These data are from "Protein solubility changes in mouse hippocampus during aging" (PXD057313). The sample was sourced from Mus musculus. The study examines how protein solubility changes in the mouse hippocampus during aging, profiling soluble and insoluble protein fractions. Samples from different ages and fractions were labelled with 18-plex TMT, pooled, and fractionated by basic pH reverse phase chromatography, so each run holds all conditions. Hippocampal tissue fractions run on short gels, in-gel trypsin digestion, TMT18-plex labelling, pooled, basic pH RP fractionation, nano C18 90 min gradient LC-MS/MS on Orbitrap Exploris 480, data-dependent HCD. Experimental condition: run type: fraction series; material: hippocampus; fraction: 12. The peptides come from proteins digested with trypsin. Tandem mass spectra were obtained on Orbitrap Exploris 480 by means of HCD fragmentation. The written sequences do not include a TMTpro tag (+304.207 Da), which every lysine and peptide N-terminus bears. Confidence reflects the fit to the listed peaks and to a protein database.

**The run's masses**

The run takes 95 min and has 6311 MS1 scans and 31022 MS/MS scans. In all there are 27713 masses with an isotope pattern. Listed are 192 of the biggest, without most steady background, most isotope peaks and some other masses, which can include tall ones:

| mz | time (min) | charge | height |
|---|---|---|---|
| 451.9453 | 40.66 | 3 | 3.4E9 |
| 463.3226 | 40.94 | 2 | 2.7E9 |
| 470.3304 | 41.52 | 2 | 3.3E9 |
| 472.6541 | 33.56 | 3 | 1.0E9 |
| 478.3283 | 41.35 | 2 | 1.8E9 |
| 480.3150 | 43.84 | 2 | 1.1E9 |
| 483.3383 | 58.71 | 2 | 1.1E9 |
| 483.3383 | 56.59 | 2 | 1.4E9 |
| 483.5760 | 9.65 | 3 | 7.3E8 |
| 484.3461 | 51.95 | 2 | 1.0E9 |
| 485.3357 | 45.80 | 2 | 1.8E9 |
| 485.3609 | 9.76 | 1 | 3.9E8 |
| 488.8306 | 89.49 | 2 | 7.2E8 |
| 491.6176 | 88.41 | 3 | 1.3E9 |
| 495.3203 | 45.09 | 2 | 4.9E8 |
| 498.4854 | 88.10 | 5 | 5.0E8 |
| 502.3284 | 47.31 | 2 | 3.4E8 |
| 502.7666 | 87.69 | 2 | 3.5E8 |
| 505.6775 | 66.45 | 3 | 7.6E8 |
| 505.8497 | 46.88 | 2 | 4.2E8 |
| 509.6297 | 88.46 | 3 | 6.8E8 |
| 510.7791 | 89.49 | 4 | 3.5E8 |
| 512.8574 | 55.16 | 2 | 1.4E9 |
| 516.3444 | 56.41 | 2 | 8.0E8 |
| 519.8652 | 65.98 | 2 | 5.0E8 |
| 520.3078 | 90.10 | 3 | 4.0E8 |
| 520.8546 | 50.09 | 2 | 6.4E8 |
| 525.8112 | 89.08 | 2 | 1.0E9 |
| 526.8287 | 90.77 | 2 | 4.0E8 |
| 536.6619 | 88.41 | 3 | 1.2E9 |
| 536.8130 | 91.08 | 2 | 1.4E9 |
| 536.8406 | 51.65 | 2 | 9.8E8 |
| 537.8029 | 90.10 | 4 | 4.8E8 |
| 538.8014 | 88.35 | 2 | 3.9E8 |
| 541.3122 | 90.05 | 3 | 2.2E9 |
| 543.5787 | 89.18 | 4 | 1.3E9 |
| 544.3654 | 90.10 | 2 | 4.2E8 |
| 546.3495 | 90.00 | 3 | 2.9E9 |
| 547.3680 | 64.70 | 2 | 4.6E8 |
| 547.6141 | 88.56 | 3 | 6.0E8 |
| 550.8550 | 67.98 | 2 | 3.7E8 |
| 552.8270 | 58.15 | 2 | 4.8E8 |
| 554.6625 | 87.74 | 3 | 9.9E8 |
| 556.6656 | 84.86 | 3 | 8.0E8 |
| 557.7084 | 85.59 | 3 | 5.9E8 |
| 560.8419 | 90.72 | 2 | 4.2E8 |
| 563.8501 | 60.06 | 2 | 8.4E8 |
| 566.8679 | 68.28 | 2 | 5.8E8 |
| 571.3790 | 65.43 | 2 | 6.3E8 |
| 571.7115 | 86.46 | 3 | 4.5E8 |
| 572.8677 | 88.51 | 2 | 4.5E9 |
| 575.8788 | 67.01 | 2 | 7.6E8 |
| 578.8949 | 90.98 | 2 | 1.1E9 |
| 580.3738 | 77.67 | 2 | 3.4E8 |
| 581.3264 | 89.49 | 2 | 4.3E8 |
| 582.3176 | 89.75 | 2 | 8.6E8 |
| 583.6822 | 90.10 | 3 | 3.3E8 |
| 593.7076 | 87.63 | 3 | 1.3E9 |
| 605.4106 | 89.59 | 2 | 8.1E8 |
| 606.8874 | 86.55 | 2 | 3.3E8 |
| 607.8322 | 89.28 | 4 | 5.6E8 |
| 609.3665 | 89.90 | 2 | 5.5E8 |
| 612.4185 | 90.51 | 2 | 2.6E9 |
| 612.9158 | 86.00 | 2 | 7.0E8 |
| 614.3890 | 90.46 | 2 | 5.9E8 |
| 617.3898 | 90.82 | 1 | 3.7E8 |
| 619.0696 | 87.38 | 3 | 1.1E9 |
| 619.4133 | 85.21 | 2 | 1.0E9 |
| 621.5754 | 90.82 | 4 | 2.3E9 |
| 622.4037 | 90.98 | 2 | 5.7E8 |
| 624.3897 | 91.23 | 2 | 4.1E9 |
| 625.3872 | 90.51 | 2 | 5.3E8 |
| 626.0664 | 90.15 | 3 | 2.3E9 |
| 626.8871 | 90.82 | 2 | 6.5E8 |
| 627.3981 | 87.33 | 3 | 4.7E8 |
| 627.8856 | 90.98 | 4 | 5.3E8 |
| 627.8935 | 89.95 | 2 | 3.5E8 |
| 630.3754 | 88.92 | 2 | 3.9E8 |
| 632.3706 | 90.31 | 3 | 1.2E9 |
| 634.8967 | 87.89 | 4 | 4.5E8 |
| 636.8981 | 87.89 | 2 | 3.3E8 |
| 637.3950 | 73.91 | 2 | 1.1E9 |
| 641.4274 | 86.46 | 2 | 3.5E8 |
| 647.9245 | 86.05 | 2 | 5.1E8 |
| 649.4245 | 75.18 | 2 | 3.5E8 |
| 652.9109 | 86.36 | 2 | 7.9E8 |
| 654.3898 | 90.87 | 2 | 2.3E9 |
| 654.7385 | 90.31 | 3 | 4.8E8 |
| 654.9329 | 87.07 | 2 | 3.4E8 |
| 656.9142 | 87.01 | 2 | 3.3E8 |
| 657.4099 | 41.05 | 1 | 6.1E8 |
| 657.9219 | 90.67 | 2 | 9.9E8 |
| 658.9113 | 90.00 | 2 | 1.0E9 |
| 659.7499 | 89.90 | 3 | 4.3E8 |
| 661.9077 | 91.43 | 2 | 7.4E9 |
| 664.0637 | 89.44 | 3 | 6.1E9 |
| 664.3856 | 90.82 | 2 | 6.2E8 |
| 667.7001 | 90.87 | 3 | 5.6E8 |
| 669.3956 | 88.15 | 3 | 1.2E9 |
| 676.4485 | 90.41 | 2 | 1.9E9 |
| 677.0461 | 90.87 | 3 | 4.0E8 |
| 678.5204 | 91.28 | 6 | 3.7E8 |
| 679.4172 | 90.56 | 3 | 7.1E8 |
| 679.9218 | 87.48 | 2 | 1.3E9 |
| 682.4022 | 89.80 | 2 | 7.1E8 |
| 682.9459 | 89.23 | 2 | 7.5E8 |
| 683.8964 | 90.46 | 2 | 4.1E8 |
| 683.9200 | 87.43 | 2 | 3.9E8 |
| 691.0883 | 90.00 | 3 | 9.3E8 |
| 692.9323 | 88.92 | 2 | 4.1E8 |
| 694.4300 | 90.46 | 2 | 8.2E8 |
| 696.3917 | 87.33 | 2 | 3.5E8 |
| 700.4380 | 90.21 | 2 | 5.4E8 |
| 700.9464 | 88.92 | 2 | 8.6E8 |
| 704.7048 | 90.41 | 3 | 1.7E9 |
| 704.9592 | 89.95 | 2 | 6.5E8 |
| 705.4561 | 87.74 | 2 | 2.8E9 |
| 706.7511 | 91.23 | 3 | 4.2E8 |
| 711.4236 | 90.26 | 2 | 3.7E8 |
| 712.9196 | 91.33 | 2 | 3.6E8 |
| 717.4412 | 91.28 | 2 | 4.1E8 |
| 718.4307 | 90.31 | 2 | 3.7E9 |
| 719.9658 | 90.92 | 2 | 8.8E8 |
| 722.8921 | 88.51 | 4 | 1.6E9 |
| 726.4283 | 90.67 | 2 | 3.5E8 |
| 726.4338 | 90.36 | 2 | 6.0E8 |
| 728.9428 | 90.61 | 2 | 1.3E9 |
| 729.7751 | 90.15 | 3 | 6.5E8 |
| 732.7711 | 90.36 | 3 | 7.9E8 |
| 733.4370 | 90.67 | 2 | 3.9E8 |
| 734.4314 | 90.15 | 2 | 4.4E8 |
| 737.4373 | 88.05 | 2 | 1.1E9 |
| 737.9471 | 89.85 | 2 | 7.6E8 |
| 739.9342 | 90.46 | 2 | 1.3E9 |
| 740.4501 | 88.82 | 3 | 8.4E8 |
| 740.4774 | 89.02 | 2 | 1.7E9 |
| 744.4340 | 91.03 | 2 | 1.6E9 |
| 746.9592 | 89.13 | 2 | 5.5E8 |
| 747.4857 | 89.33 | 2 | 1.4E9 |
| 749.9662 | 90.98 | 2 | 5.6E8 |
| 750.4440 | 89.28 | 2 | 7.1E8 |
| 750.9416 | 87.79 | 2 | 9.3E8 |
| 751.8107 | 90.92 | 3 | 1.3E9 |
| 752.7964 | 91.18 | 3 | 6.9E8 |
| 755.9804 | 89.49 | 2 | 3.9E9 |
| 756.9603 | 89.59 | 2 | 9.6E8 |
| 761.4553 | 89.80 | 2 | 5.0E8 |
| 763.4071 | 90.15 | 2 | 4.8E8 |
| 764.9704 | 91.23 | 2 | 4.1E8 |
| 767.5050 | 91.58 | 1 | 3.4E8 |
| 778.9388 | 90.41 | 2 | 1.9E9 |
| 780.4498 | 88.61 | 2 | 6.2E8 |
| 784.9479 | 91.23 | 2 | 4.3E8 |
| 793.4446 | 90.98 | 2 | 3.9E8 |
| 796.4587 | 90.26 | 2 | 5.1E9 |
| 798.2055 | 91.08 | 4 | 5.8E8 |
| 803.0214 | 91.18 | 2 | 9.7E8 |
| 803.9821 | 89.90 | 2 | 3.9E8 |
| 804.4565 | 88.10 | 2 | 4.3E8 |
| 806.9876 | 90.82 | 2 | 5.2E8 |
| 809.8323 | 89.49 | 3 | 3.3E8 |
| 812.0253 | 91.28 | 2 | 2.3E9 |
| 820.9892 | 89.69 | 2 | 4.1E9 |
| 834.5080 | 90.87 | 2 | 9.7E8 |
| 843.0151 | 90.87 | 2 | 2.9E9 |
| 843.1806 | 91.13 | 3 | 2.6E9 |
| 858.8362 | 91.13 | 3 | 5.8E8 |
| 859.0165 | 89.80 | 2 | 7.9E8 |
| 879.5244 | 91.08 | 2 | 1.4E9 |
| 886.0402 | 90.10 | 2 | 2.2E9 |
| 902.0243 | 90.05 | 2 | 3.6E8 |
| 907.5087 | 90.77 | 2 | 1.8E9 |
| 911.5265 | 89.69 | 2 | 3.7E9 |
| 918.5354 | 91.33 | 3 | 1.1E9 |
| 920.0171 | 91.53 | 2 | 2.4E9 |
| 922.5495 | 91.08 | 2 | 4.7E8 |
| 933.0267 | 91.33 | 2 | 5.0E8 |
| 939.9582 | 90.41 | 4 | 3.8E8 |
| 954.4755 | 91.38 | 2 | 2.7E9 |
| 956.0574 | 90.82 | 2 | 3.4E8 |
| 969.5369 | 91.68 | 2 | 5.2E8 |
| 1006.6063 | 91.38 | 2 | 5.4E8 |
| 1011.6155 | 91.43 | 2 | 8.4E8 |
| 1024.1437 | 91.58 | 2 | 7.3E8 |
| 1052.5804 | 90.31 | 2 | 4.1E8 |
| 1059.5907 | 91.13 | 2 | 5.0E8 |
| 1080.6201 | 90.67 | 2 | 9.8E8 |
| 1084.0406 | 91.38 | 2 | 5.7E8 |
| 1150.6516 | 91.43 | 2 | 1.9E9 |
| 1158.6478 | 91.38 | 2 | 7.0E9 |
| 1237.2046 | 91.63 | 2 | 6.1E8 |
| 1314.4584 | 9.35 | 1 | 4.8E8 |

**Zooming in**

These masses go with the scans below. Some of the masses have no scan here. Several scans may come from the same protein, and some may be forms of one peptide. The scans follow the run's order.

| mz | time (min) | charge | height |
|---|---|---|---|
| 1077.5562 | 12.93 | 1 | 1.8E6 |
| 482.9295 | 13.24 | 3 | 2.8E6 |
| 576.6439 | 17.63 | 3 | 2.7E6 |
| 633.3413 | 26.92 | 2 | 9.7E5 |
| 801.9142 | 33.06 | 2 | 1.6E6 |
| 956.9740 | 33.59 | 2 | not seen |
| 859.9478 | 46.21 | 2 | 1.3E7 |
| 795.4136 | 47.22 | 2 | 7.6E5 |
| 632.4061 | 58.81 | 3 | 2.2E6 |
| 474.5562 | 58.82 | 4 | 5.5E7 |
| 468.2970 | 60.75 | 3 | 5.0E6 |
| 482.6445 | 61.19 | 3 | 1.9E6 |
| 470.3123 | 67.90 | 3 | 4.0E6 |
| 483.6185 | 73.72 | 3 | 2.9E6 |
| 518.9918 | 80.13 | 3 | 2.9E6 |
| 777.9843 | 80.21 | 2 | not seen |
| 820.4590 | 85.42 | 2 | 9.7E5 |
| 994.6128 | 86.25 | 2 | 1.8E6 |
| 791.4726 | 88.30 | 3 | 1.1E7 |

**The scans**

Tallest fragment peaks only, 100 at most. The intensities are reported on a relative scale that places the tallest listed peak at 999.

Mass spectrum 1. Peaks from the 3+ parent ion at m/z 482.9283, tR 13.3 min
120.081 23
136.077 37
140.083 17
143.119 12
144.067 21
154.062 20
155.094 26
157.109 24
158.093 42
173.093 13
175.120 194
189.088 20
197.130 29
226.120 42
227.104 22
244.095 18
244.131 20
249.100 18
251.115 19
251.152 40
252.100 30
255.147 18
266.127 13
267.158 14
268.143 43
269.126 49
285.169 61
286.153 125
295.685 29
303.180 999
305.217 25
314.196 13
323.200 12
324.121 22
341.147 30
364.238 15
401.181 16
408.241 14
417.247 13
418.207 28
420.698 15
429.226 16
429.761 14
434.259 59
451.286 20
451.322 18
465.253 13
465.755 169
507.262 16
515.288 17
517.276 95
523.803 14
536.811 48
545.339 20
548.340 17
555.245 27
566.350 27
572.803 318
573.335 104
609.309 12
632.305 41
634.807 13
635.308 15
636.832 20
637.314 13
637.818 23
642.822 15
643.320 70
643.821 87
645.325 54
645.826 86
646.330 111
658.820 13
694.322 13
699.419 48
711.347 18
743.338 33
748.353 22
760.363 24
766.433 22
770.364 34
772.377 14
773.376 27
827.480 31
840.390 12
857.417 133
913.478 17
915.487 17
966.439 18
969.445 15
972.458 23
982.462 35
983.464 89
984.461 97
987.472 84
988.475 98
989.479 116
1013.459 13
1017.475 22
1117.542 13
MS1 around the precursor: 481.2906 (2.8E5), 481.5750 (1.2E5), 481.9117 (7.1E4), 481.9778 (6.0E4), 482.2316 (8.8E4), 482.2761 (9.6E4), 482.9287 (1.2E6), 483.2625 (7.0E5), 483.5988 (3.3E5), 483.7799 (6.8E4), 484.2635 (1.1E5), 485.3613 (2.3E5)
First choice: ERPQDVDQR - 99%
Labelled peaks:
157.109  y1-H2O
158.093  y1-NH3
175.120  y1
226.120  PQ internal
244.095  QD internal
285.169  y2-H2O
286.153  y2-NH3
295.685  b2++
303.180  y2
305.217  intact tag
341.147  PQD internal
401.181  y3-NH3
408.241  b4++
418.207  y3
420.698  y7-NH3++
434.259  b1
465.755  b5++
507.262  y8++
515.288  b6++
517.276  y4
555.245  PQDVD internal
572.803  b7++
573.335  b2-NH3
632.305  y5
636.832  b8++
743.338  y6-NH3
760.363  y6
840.390  y7-NH3
857.417  y7
913.478  b5-NH3

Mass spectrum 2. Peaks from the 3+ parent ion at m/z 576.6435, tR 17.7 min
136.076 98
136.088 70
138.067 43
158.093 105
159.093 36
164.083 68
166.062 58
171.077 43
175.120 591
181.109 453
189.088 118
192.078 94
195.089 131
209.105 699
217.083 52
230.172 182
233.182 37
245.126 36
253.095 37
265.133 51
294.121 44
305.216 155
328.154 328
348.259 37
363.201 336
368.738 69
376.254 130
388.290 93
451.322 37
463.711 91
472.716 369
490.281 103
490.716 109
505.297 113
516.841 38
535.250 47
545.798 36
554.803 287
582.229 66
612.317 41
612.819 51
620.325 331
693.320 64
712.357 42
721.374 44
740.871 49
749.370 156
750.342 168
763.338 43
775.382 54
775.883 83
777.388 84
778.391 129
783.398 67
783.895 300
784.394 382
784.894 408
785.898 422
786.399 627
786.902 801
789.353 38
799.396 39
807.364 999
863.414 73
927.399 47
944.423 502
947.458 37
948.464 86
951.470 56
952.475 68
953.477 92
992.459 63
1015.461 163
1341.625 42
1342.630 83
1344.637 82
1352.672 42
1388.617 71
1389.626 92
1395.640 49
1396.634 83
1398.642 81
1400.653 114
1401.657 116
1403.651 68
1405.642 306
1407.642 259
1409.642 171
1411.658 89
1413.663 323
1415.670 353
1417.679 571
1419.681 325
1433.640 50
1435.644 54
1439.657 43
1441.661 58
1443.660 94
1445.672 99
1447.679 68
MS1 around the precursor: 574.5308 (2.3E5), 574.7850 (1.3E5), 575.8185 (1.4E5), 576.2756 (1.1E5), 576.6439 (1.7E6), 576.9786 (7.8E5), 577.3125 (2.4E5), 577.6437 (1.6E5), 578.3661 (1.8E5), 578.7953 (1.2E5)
First choice: AEDENEKER - 90%
Labelled peaks:
158.093  y1-NH3
175.120  y1
305.216  intact tag
348.259  a1
368.738  y3++
376.254  b1
490.281  y5++
505.297  b2
545.798  y6-H2O++
554.803  y6++
612.317  y7++
612.819  y7++ 13C
620.325  b3
721.374  a4
749.370  b4
863.414  b5
992.459  b6
1352.672  y8

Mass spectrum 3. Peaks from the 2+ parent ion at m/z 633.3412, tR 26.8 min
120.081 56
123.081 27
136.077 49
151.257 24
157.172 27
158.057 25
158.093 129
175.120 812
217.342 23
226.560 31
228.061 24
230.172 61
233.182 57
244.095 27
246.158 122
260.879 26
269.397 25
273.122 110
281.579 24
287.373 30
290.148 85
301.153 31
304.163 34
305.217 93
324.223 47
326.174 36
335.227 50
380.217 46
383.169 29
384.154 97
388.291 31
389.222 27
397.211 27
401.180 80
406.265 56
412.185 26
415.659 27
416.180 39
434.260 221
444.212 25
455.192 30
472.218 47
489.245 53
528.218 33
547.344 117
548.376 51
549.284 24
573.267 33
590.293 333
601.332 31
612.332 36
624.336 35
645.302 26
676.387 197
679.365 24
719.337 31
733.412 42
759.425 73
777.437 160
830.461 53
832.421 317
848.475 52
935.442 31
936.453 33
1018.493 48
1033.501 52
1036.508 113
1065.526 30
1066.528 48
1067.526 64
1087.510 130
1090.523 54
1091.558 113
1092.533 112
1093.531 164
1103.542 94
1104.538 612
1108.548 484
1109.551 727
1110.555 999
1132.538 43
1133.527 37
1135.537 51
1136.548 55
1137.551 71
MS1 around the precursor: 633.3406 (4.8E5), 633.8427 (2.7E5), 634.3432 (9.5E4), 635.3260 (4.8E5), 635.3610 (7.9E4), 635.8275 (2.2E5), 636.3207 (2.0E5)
First choice: ELETAQDR - 99%
Labelled peaks:
158.093  y1-NH3
175.120  y1
273.122  y2-NH3
290.148  y2
301.153  TAQ internal
305.217  intact tag
401.180  y3-NH3
406.265  a1
416.180  TAQD internal
434.260  b1
472.218  y4-NH3
489.245  y4
547.344  b2
573.267  y5-NH3
590.293  y5
624.336  parent-H2O++
676.387  b3
719.337  y6
759.425  b4-H2O
777.437  b4
830.461  b5-H2O
832.421  y7
848.475  b5
1091.558  b7

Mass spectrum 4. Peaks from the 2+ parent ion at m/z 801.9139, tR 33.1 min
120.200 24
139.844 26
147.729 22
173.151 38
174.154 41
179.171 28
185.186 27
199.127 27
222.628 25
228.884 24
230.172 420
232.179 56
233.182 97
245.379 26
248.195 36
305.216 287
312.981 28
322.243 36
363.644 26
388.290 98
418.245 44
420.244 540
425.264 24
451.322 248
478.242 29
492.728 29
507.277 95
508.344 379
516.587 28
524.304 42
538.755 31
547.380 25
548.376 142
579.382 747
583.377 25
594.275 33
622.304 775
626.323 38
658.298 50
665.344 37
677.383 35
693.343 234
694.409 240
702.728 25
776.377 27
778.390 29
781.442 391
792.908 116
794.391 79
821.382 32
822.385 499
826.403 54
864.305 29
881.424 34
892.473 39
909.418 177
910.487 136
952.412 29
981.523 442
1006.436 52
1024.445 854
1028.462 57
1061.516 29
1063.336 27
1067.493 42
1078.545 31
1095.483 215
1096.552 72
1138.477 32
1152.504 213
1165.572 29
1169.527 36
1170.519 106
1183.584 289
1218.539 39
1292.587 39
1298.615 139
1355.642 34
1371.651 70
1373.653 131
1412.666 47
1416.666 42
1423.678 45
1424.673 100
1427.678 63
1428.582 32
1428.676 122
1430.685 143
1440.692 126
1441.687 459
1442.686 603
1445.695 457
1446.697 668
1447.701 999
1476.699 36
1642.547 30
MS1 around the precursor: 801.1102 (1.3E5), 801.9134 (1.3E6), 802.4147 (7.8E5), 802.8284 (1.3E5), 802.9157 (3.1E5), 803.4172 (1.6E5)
First choice: DSDAESDAGK - 99%
Labelled peaks:
305.216  intact tag
420.244  b1
451.322  y1
507.277  b2
508.344  y2
579.382  y3
622.304  b3
665.344  a4
677.383  y4-NH3
693.343  b4
694.409  y4
781.442  y5
792.908  parent-H2O++
794.391  a5
822.385  b5
881.424  a6
892.473  y6-H2O
909.418  b6
910.487  y6
981.523  y7
1006.436  b7-H2O
1024.445  b7
1067.493  a8
1078.545  y8-H2O
1095.483  b8
1096.552  y8
1152.504  b9
1165.572  y9-H2O
1183.584  y9

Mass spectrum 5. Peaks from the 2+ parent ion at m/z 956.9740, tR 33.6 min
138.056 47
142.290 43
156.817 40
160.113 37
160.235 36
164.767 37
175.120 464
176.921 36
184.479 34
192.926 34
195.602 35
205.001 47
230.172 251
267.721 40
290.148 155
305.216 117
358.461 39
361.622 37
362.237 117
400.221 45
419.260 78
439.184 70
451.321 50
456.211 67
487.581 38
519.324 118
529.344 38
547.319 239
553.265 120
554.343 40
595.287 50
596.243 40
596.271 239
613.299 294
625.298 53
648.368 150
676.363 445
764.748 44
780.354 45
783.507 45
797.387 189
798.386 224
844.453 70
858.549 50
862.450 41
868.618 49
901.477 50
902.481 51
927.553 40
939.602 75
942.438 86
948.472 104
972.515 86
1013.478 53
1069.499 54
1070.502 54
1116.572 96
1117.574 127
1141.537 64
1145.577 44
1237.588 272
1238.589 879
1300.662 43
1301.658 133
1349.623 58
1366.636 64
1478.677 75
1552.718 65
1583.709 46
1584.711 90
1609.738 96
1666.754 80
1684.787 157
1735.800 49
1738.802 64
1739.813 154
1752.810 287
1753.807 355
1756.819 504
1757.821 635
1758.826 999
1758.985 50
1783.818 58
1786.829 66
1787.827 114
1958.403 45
First choice: GGQEPAGAGSPSPPEDR - 99%
Labelled peaks:
175.120  y1
290.148  y2
305.216  intact tag
362.237  b1
419.260  b2
439.184  PPED internal
519.324  a3
547.319  b3
595.287  y5-H2O
596.271  y5-NH3
613.299  y5
648.368  a4
676.363  b4
780.354  y7-NH3
797.387  y7
844.453  b6
901.477  b7
902.481  b7 13C
972.515  b8
1069.499  y11
1070.502  y11 13C
1116.572  b10
1117.574  b10 13C
1237.588  y13
1300.662  b12
1366.636  y14

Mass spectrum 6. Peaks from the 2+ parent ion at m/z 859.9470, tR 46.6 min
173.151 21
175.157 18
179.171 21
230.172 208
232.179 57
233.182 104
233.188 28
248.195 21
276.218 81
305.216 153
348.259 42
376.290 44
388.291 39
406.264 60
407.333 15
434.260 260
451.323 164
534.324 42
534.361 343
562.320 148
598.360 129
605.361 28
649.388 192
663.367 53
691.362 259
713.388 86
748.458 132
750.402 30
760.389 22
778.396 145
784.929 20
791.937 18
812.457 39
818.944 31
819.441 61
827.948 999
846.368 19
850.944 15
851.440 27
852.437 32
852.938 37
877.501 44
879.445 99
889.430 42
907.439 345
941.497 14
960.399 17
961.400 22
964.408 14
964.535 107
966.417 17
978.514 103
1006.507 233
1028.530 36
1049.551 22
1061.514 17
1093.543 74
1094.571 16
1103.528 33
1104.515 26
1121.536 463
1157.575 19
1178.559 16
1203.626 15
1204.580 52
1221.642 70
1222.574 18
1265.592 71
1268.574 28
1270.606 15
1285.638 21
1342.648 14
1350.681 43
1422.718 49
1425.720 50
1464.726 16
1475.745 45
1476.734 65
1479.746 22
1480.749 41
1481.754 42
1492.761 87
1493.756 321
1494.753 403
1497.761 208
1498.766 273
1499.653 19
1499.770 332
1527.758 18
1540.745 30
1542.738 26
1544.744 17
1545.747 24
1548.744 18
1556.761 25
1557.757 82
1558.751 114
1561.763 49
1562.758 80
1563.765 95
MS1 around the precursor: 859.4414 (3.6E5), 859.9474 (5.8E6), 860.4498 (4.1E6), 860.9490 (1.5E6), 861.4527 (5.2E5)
First choice: EQESEVDM(+15.99)K - 99%
Labelled peaks:
305.216  intact tag
406.264  a1
434.260  b1
451.323  y1
534.324  a2
534.361  y2-CH4SO
562.320  b2
598.360  y2
649.388  y3-CH4SO
663.367  a3
691.362  b3
713.388  y3
748.458  y4-CH4SO
750.402  a4
760.389  b4-H2O
778.396  b4
812.457  y4
827.948  parent-CH4SO++
850.944  parent-H2O++
851.440  parent-NH3++
877.501  y5-CH4SO
879.445  a5
889.430  b5-H2O
907.439  b5
941.497  y5
964.535  y6-CH4SO
978.514  a6
1006.507  b6
1028.530  y6
1093.543  a7
1103.528  b7-H2O
1104.515  b7-NH3
1121.536  b7
1157.575  y7
1204.580  b8-CH4SO
1221.642  y8-CH4SO
1268.574  b8
1285.638  y8

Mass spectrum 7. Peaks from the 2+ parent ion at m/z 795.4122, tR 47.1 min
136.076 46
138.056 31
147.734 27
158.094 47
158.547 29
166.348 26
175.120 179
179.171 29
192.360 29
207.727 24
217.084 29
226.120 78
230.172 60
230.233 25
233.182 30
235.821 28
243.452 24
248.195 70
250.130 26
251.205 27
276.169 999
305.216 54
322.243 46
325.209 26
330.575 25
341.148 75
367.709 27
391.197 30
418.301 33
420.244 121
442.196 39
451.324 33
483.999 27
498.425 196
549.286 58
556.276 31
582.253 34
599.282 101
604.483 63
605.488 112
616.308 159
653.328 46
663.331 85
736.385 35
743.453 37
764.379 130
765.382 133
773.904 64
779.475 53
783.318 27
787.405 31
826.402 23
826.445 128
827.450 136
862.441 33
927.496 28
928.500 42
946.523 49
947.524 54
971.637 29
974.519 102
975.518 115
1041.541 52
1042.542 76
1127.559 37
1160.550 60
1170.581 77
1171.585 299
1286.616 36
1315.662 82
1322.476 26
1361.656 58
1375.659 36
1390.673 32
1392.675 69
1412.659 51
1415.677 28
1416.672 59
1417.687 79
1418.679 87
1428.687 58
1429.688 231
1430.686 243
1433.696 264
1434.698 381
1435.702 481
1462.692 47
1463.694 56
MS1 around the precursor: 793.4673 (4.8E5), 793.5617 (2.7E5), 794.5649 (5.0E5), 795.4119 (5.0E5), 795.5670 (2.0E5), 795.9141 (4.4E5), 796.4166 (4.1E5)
First choice: DENTPIPQDTR - 99%
Labelled peaks:
158.094  y1-NH3
175.120  y1
276.169  y2
305.216  intact tag
341.148  PQD internal
391.197  y3
420.244  b1
442.196  ENTP internal
549.286  b2
599.282  y5-NH3
616.308  y5
663.331  b3
736.385  a4
764.379  b4
826.445  y7
827.450  y7 13C
927.496  y8
946.523  a6
947.524  a6 13C
974.519  b6
975.518  b6 13C
1041.541  y9
1170.581  y10

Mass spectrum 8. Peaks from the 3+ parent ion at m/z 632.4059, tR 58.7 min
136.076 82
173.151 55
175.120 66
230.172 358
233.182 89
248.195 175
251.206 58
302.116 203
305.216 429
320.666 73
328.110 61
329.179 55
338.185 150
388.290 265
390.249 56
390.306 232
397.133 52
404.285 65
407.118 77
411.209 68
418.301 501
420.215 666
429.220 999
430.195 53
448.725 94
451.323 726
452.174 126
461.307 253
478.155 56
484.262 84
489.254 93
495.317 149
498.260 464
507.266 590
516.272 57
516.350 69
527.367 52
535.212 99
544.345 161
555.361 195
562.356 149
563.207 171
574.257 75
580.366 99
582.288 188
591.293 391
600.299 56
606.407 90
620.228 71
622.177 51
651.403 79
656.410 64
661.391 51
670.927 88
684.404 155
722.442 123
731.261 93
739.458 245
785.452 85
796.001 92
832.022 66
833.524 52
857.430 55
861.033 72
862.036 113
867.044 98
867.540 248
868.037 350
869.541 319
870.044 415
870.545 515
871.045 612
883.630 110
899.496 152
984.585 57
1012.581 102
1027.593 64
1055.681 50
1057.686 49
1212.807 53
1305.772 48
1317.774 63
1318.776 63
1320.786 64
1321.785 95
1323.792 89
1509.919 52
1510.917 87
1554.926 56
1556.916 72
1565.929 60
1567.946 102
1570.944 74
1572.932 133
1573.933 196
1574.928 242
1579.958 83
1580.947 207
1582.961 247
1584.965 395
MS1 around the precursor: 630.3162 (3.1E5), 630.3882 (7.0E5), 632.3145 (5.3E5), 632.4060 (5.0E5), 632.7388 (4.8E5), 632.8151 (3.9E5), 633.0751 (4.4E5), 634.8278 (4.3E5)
First choice: IHETNLKK - 99%
Labelled peaks:
305.216  intact tag
390.306  a1
418.301  b1
451.323  y1
527.367  a2
555.361  b2
606.407  y5++
656.410  a3
670.927  y6++
684.404  b3
739.458  y7++
785.452  b4
883.630  y2
899.496  b5
984.585  a6
1012.581  b6

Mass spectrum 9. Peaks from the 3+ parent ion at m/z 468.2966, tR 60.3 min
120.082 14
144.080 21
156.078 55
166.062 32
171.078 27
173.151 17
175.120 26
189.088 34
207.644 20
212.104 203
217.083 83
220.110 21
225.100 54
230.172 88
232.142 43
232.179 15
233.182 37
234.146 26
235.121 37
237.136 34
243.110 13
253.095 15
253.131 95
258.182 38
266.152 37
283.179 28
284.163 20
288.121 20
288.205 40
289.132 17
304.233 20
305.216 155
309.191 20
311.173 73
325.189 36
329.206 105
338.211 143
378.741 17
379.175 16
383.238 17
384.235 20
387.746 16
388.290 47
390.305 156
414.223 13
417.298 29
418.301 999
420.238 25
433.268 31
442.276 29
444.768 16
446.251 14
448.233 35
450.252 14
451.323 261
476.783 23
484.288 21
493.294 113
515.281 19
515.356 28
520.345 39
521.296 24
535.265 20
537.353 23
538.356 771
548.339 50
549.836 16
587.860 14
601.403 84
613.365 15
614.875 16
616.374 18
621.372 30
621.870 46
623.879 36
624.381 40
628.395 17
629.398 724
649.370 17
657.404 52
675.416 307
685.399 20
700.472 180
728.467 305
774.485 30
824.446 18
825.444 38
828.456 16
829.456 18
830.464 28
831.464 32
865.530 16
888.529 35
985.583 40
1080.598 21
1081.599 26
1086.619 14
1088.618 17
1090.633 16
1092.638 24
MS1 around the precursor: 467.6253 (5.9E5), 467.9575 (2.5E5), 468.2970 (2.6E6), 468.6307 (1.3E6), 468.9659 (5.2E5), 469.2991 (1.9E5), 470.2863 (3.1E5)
First choice: LPNVHSK - 99%
Labelled peaks:
212.104  PN internal
225.100  HS internal
237.136  VH internal
305.216  intact tag
311.173  PNV internal
329.206  y3-H2O++
338.211  y3++
378.741  y4-H2O++
387.746  y4++
390.305  a1
418.301  b1
433.268  b5++
444.768  y5++
448.233  PNVH internal
451.323  y1
476.783  b6++
484.288  y6-H2O++
493.294  y6++
515.356  b2
520.345  y2-H2O
535.265  PNVHS internal
538.356  y2
601.403  a3
629.398  b3
657.404  y3-H2O
675.416  y3
700.472  a4
728.467  b4
774.485  y4
865.530  b5
888.529  y5
985.583  y6

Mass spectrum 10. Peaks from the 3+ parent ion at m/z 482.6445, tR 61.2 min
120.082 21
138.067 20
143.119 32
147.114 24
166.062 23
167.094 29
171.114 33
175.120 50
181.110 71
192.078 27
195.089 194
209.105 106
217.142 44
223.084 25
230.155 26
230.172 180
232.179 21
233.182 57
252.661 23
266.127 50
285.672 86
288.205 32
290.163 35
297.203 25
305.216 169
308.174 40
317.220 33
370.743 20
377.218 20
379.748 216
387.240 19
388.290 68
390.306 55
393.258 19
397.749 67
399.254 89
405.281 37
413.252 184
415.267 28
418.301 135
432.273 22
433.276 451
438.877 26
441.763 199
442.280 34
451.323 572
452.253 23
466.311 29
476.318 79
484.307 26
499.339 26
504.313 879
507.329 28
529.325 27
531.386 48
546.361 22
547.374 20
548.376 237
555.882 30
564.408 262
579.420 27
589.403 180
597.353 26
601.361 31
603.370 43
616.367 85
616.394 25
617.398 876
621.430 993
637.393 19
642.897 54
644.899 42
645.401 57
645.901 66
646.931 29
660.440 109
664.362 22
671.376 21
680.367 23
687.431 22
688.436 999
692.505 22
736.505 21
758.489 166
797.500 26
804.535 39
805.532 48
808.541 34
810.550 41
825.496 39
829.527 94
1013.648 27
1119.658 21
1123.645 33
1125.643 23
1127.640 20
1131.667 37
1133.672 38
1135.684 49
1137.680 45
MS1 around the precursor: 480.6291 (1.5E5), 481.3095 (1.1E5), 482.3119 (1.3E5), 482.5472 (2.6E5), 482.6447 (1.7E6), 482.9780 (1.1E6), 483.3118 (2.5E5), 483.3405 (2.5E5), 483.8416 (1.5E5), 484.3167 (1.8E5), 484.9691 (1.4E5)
First choice: QALAHGLK - 99%
Labelled peaks:
143.119  GL-CO internal
167.094  HG-CO internal
171.114  GL internal
181.110  AH-CO internal
195.089  HG internal
209.105  AH internal
266.127  AHG internal
305.216  intact tag
308.174  HGL internal
379.748  y4++
405.281  a1
413.252  b5++
415.267  y5++
433.276  b1
441.763  b6++
451.323  y1
476.318  a2
504.313  b2
507.329  y7++
564.408  y2
589.403  a3
617.398  b3
621.430  y3
660.440  a4
688.436  b4
758.489  y4
797.500  a5
825.496  b5
829.527  y5
1013.648  y7

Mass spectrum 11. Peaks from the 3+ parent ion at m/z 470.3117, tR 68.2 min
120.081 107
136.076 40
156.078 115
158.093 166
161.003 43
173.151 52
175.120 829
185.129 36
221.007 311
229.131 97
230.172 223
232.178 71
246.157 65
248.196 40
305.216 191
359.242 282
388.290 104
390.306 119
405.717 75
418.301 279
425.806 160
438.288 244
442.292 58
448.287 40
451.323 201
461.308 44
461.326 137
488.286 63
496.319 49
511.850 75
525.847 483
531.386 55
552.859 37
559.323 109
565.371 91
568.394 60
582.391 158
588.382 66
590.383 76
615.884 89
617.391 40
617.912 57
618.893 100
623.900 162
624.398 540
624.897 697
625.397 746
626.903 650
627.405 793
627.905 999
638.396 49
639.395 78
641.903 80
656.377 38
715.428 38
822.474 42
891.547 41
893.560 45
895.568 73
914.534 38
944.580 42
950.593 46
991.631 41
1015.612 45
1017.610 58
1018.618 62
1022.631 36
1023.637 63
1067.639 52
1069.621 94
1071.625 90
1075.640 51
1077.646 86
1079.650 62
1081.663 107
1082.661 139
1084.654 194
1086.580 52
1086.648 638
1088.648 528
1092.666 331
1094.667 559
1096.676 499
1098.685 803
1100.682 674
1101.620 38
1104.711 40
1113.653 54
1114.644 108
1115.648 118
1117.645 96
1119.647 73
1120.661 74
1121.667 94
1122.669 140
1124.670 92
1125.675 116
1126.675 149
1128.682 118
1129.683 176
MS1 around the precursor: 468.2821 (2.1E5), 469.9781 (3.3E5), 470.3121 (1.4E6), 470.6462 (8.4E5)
First choice: LKAEIAR - 90%; alternatively LKAELAR - 10%
Labelled peaks for the leading candidate:
158.093  y1-NH3
175.120  y1
229.131  y2-NH3
246.157  y2
305.216  intact tag
359.242  y3
390.306  a1
418.301  b1
425.806  b2++
461.326  b3++
488.286  y4
496.319  y6++
525.847  b4++
559.323  y5
582.391  b5++
617.912  b6++
991.631  y6

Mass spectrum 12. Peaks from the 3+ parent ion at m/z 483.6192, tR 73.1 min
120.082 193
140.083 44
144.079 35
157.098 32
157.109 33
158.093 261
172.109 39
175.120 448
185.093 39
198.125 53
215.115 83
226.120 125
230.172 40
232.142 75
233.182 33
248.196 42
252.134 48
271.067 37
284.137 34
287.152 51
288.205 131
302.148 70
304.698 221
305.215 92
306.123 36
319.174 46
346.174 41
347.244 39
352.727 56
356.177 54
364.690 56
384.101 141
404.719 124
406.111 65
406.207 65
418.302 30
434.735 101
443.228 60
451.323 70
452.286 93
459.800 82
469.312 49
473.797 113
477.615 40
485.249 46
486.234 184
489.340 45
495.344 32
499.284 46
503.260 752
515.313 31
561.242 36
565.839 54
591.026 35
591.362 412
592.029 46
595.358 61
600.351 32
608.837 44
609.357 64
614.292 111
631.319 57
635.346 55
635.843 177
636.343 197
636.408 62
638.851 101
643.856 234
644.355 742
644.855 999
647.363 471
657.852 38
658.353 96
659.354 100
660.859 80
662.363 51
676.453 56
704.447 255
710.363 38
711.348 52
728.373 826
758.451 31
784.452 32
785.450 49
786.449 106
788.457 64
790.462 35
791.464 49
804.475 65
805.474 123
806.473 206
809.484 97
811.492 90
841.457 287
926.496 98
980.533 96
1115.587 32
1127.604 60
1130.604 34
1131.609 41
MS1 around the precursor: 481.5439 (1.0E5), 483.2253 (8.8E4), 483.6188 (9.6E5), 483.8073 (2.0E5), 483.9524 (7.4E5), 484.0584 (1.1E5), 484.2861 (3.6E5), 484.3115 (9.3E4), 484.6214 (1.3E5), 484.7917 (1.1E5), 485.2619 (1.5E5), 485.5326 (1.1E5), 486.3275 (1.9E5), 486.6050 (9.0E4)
First choice: FRLPQPSSGR - 99%
Labelled peaks:
120.082  F immonium
157.098  PS-CO internal
157.109  y1-H2O
158.093  y1-NH3
175.120  y1
185.093  PS internal
198.125  PQ-CO internal
215.115  y2-NH3
226.120  PQ internal
232.142  y2
252.134  y5++
302.148  y3-NH3
304.698  b2++
305.215  intact tag
319.174  y3
352.727  b3-NH3++
356.177  y7-NH3++
364.690  y7++
406.207  y4
452.286  b1
473.797  b5++
477.615  parent-H2O+++
485.249  y5-H2O
486.234  y5-NH3
499.284  y9++
503.260  y5
565.839  b7++
591.362  b2-NH3
600.351  b8-H2O++
609.357  b8++
614.292  y6-NH3
631.319  y6
704.447  b3-NH3
710.363  y7-H2O
711.348  y7-NH3
728.373  y7
841.457  y8
980.533  y9-NH3

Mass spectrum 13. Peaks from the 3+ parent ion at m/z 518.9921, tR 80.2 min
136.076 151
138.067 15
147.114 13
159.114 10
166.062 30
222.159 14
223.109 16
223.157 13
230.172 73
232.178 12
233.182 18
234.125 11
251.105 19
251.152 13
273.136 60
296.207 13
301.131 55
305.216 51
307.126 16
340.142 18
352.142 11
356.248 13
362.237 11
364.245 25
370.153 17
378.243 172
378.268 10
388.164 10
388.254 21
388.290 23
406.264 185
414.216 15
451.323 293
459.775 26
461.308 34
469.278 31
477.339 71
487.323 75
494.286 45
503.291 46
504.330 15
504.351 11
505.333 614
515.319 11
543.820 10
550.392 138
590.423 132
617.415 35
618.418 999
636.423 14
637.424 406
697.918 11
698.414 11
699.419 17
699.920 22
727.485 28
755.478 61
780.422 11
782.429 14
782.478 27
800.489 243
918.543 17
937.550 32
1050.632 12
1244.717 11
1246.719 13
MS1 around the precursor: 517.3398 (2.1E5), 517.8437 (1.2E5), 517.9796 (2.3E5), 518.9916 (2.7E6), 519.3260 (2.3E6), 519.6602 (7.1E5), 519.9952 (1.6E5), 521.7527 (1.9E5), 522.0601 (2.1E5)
First choice: TVIHYSVK - 99%
Labelled peaks:
136.076  Y immonium
223.109  YS-CO internal
223.157  IH-CO internal
251.105  YS internal
251.152  IH internal
273.136  HY-CO internal
301.131  HY internal
305.216  intact tag
370.153  HYS-H2O internal
378.243  b4++
378.268  a1
388.164  HYS internal
406.264  b1
414.216  IHY internal
451.323  y1
459.775  b5++
469.278  y5++
477.339  a2
487.323  b2-H2O
494.286  b6-H2O++
503.291  b6++
505.333  b2
543.820  b7-H2O++
550.392  y2
590.423  a3
618.418  b3
637.424  y3
727.485  a4
755.478  b4
782.478  y4-H2O
800.489  y4
918.543  b5
937.550  y5
1050.632  y6

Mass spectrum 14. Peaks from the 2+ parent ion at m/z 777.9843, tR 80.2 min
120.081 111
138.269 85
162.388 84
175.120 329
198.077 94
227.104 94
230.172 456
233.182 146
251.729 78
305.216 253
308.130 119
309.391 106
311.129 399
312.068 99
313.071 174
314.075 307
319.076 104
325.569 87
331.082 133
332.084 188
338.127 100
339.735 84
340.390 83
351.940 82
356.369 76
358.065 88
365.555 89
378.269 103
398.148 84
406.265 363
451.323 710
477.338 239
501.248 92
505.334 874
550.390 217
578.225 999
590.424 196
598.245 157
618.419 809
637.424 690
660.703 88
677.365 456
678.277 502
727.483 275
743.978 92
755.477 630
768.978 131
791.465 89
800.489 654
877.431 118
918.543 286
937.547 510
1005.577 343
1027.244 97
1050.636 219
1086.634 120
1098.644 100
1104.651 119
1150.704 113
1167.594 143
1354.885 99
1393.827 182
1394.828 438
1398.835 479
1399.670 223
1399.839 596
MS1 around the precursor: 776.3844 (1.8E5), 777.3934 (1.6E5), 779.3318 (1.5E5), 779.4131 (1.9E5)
The same neutral mass as scan 13, in a different charge state and at about the same time. Recurring here: scan 13's b4, b5, y1, y2, y3, y4, y5 and y6.
First choice: TVIHYSVK - 99%
Labelled peaks:
305.216  intact tag
378.269  a1
406.265  b1
451.323  y1
477.338  a2
501.248  IHYS internal
505.334  b2
550.390  y2
590.424  a3
618.419  b3
637.424  y3
727.483  a4
755.477  b4
768.978  parent-H2O++
800.489  y4
918.543  b5
937.547  y5
1005.577  b6
1050.636  y6
1086.634  b7-H2O
1104.651  b7

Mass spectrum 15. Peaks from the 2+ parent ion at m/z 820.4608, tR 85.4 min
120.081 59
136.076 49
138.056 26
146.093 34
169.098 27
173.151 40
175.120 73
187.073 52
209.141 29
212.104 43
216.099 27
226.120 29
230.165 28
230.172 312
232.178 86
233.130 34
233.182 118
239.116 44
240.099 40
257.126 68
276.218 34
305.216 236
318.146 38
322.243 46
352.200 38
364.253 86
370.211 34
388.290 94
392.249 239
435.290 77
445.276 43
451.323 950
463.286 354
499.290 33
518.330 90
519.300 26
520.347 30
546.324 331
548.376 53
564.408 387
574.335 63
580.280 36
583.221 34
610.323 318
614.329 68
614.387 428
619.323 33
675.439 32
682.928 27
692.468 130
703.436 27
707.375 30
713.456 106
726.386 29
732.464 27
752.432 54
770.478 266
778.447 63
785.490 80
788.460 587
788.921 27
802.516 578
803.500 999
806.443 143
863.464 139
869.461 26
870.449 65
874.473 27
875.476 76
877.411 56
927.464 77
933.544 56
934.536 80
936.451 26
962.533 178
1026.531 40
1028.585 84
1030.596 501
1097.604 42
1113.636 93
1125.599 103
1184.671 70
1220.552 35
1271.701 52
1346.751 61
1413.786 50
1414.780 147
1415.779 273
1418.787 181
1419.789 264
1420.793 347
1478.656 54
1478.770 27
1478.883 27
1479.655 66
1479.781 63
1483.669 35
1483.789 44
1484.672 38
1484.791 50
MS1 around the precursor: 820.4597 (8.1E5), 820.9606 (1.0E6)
First choice: SAM(+15.99)PYGVYK - 99%
Labelled peaks:
136.076  Y immonium
305.216  intact tag
318.146  PYG internal
364.253  a1
392.249  b1
435.290  a2
445.276  b2-H2O
451.323  y1
463.286  b2
546.324  b3-CH4SO
580.280  PYGVY internal
610.323  b3
614.387  y2
707.375  b4
713.456  y3
770.478  y4
788.460  parent-CH4SO++
806.443  b5-CH4SO
863.464  b6-CH4SO
870.449  b5
927.464  b6
933.544  y5
962.533  b7-CH4SO
1026.531  b7
1030.596  y6
1113.636  y7-CH4SO
1125.599  b8-CH4SO
1184.671  y8-CH4SO

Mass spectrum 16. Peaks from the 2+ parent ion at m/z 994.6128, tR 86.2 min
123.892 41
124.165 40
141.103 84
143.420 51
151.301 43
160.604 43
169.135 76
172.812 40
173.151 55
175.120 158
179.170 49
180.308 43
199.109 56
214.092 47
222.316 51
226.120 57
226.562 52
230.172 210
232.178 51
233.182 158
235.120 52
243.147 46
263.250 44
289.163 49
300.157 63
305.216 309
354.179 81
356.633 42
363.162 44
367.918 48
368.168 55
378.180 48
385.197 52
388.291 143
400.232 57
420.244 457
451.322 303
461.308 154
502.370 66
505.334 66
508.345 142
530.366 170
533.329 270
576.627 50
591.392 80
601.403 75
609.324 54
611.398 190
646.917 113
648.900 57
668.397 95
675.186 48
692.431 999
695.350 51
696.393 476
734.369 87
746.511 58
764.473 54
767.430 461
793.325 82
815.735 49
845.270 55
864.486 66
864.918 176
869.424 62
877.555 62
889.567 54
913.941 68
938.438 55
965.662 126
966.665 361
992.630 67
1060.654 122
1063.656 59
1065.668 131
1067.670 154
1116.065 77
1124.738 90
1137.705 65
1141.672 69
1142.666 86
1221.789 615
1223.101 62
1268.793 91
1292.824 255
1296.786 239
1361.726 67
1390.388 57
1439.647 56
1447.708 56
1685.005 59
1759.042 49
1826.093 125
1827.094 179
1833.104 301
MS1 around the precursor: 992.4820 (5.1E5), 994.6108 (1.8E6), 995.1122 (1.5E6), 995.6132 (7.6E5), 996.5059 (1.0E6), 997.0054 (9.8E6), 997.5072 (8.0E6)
First choice: DLYAPKPSGK - 99%
Labelled peaks:
305.216  intact tag
420.244  b1
451.322  y1
502.370  PK-CO internal
505.334  a2
508.345  y2
530.366  PK internal
533.329  b2
601.403  APK internal
611.398  y6++
646.917  y7++
648.900  b6++
668.397  a3
692.431  y4
696.393  b3
767.430  b4
864.486  b5
1124.738  y5
1221.789  y6
1268.793  a6
1292.824  y7
1296.786  b6

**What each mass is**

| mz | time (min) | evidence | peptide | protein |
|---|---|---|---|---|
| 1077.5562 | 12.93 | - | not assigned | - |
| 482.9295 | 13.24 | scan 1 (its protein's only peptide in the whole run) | ERPQDVDQR | Akt1 (rests on one peptide) |
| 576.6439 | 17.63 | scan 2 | AEDENEKER | Ecpas |
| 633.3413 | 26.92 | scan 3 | ELETAQDR | Tpr |
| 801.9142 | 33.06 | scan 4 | DSDAESDAGK | Mtcl3 (or a close relative) |
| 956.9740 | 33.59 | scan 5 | GGQEPAGAGSPSPPEDR | Pcdh1 |
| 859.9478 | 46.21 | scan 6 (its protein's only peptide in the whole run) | EQESEVDM(+15.99)K | Ndufs8 (rests on one peptide) |
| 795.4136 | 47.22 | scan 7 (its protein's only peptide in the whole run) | DENTPIPQDTR | Dis3l2 (rests on one peptide) |
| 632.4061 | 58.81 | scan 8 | IHETNLKK | Aco2 |
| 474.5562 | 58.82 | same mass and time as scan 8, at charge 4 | IHETNLKK | Aco2 |
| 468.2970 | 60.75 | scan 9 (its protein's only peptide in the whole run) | LPNVHSK | Aimp2 (rests on one peptide) |
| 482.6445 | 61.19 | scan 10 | QALAHGLK | Aco2 |
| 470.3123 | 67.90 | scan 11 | LKAEIAR | Tpr (or a close relative) |
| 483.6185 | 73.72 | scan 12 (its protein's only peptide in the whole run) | FRLPQPSSGR | Ndufv3 (rests on one peptide) |
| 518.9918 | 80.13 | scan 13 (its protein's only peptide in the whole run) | TVIHYSVK | Csad (rests on one peptide) |
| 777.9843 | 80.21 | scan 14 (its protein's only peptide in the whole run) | TVIHYSVK | Csad (rests on one peptide) |
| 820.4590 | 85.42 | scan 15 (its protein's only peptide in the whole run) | SAM(+15.99)PYGVYK | Ate1 (rests on one peptide) |
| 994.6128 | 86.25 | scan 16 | DLYAPKPSGK | Pcdh1 |
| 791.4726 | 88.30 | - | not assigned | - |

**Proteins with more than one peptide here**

- Scans 3 and 11: 2 peptides of Nucleoprotein TPR (Tpr, F6ZDS4). These scans cover residues 172-179 and 1452-1458 of its 2431 residues. 1 of the peptides could also come from a close relative.
- Scans 5 and 16: 2 peptides of Protocadherin 1 (Pcdh1, F7BJK1). These scans cover residues 734-743 and 1001-1017 of its 1077 residues.
- Scans 8 and 10: 2 peptides of Aconitate hydratase, mitochondrial (Aco2, Q99KI0). These scans cover residues 402-409 and 694-701 of its 780 residues.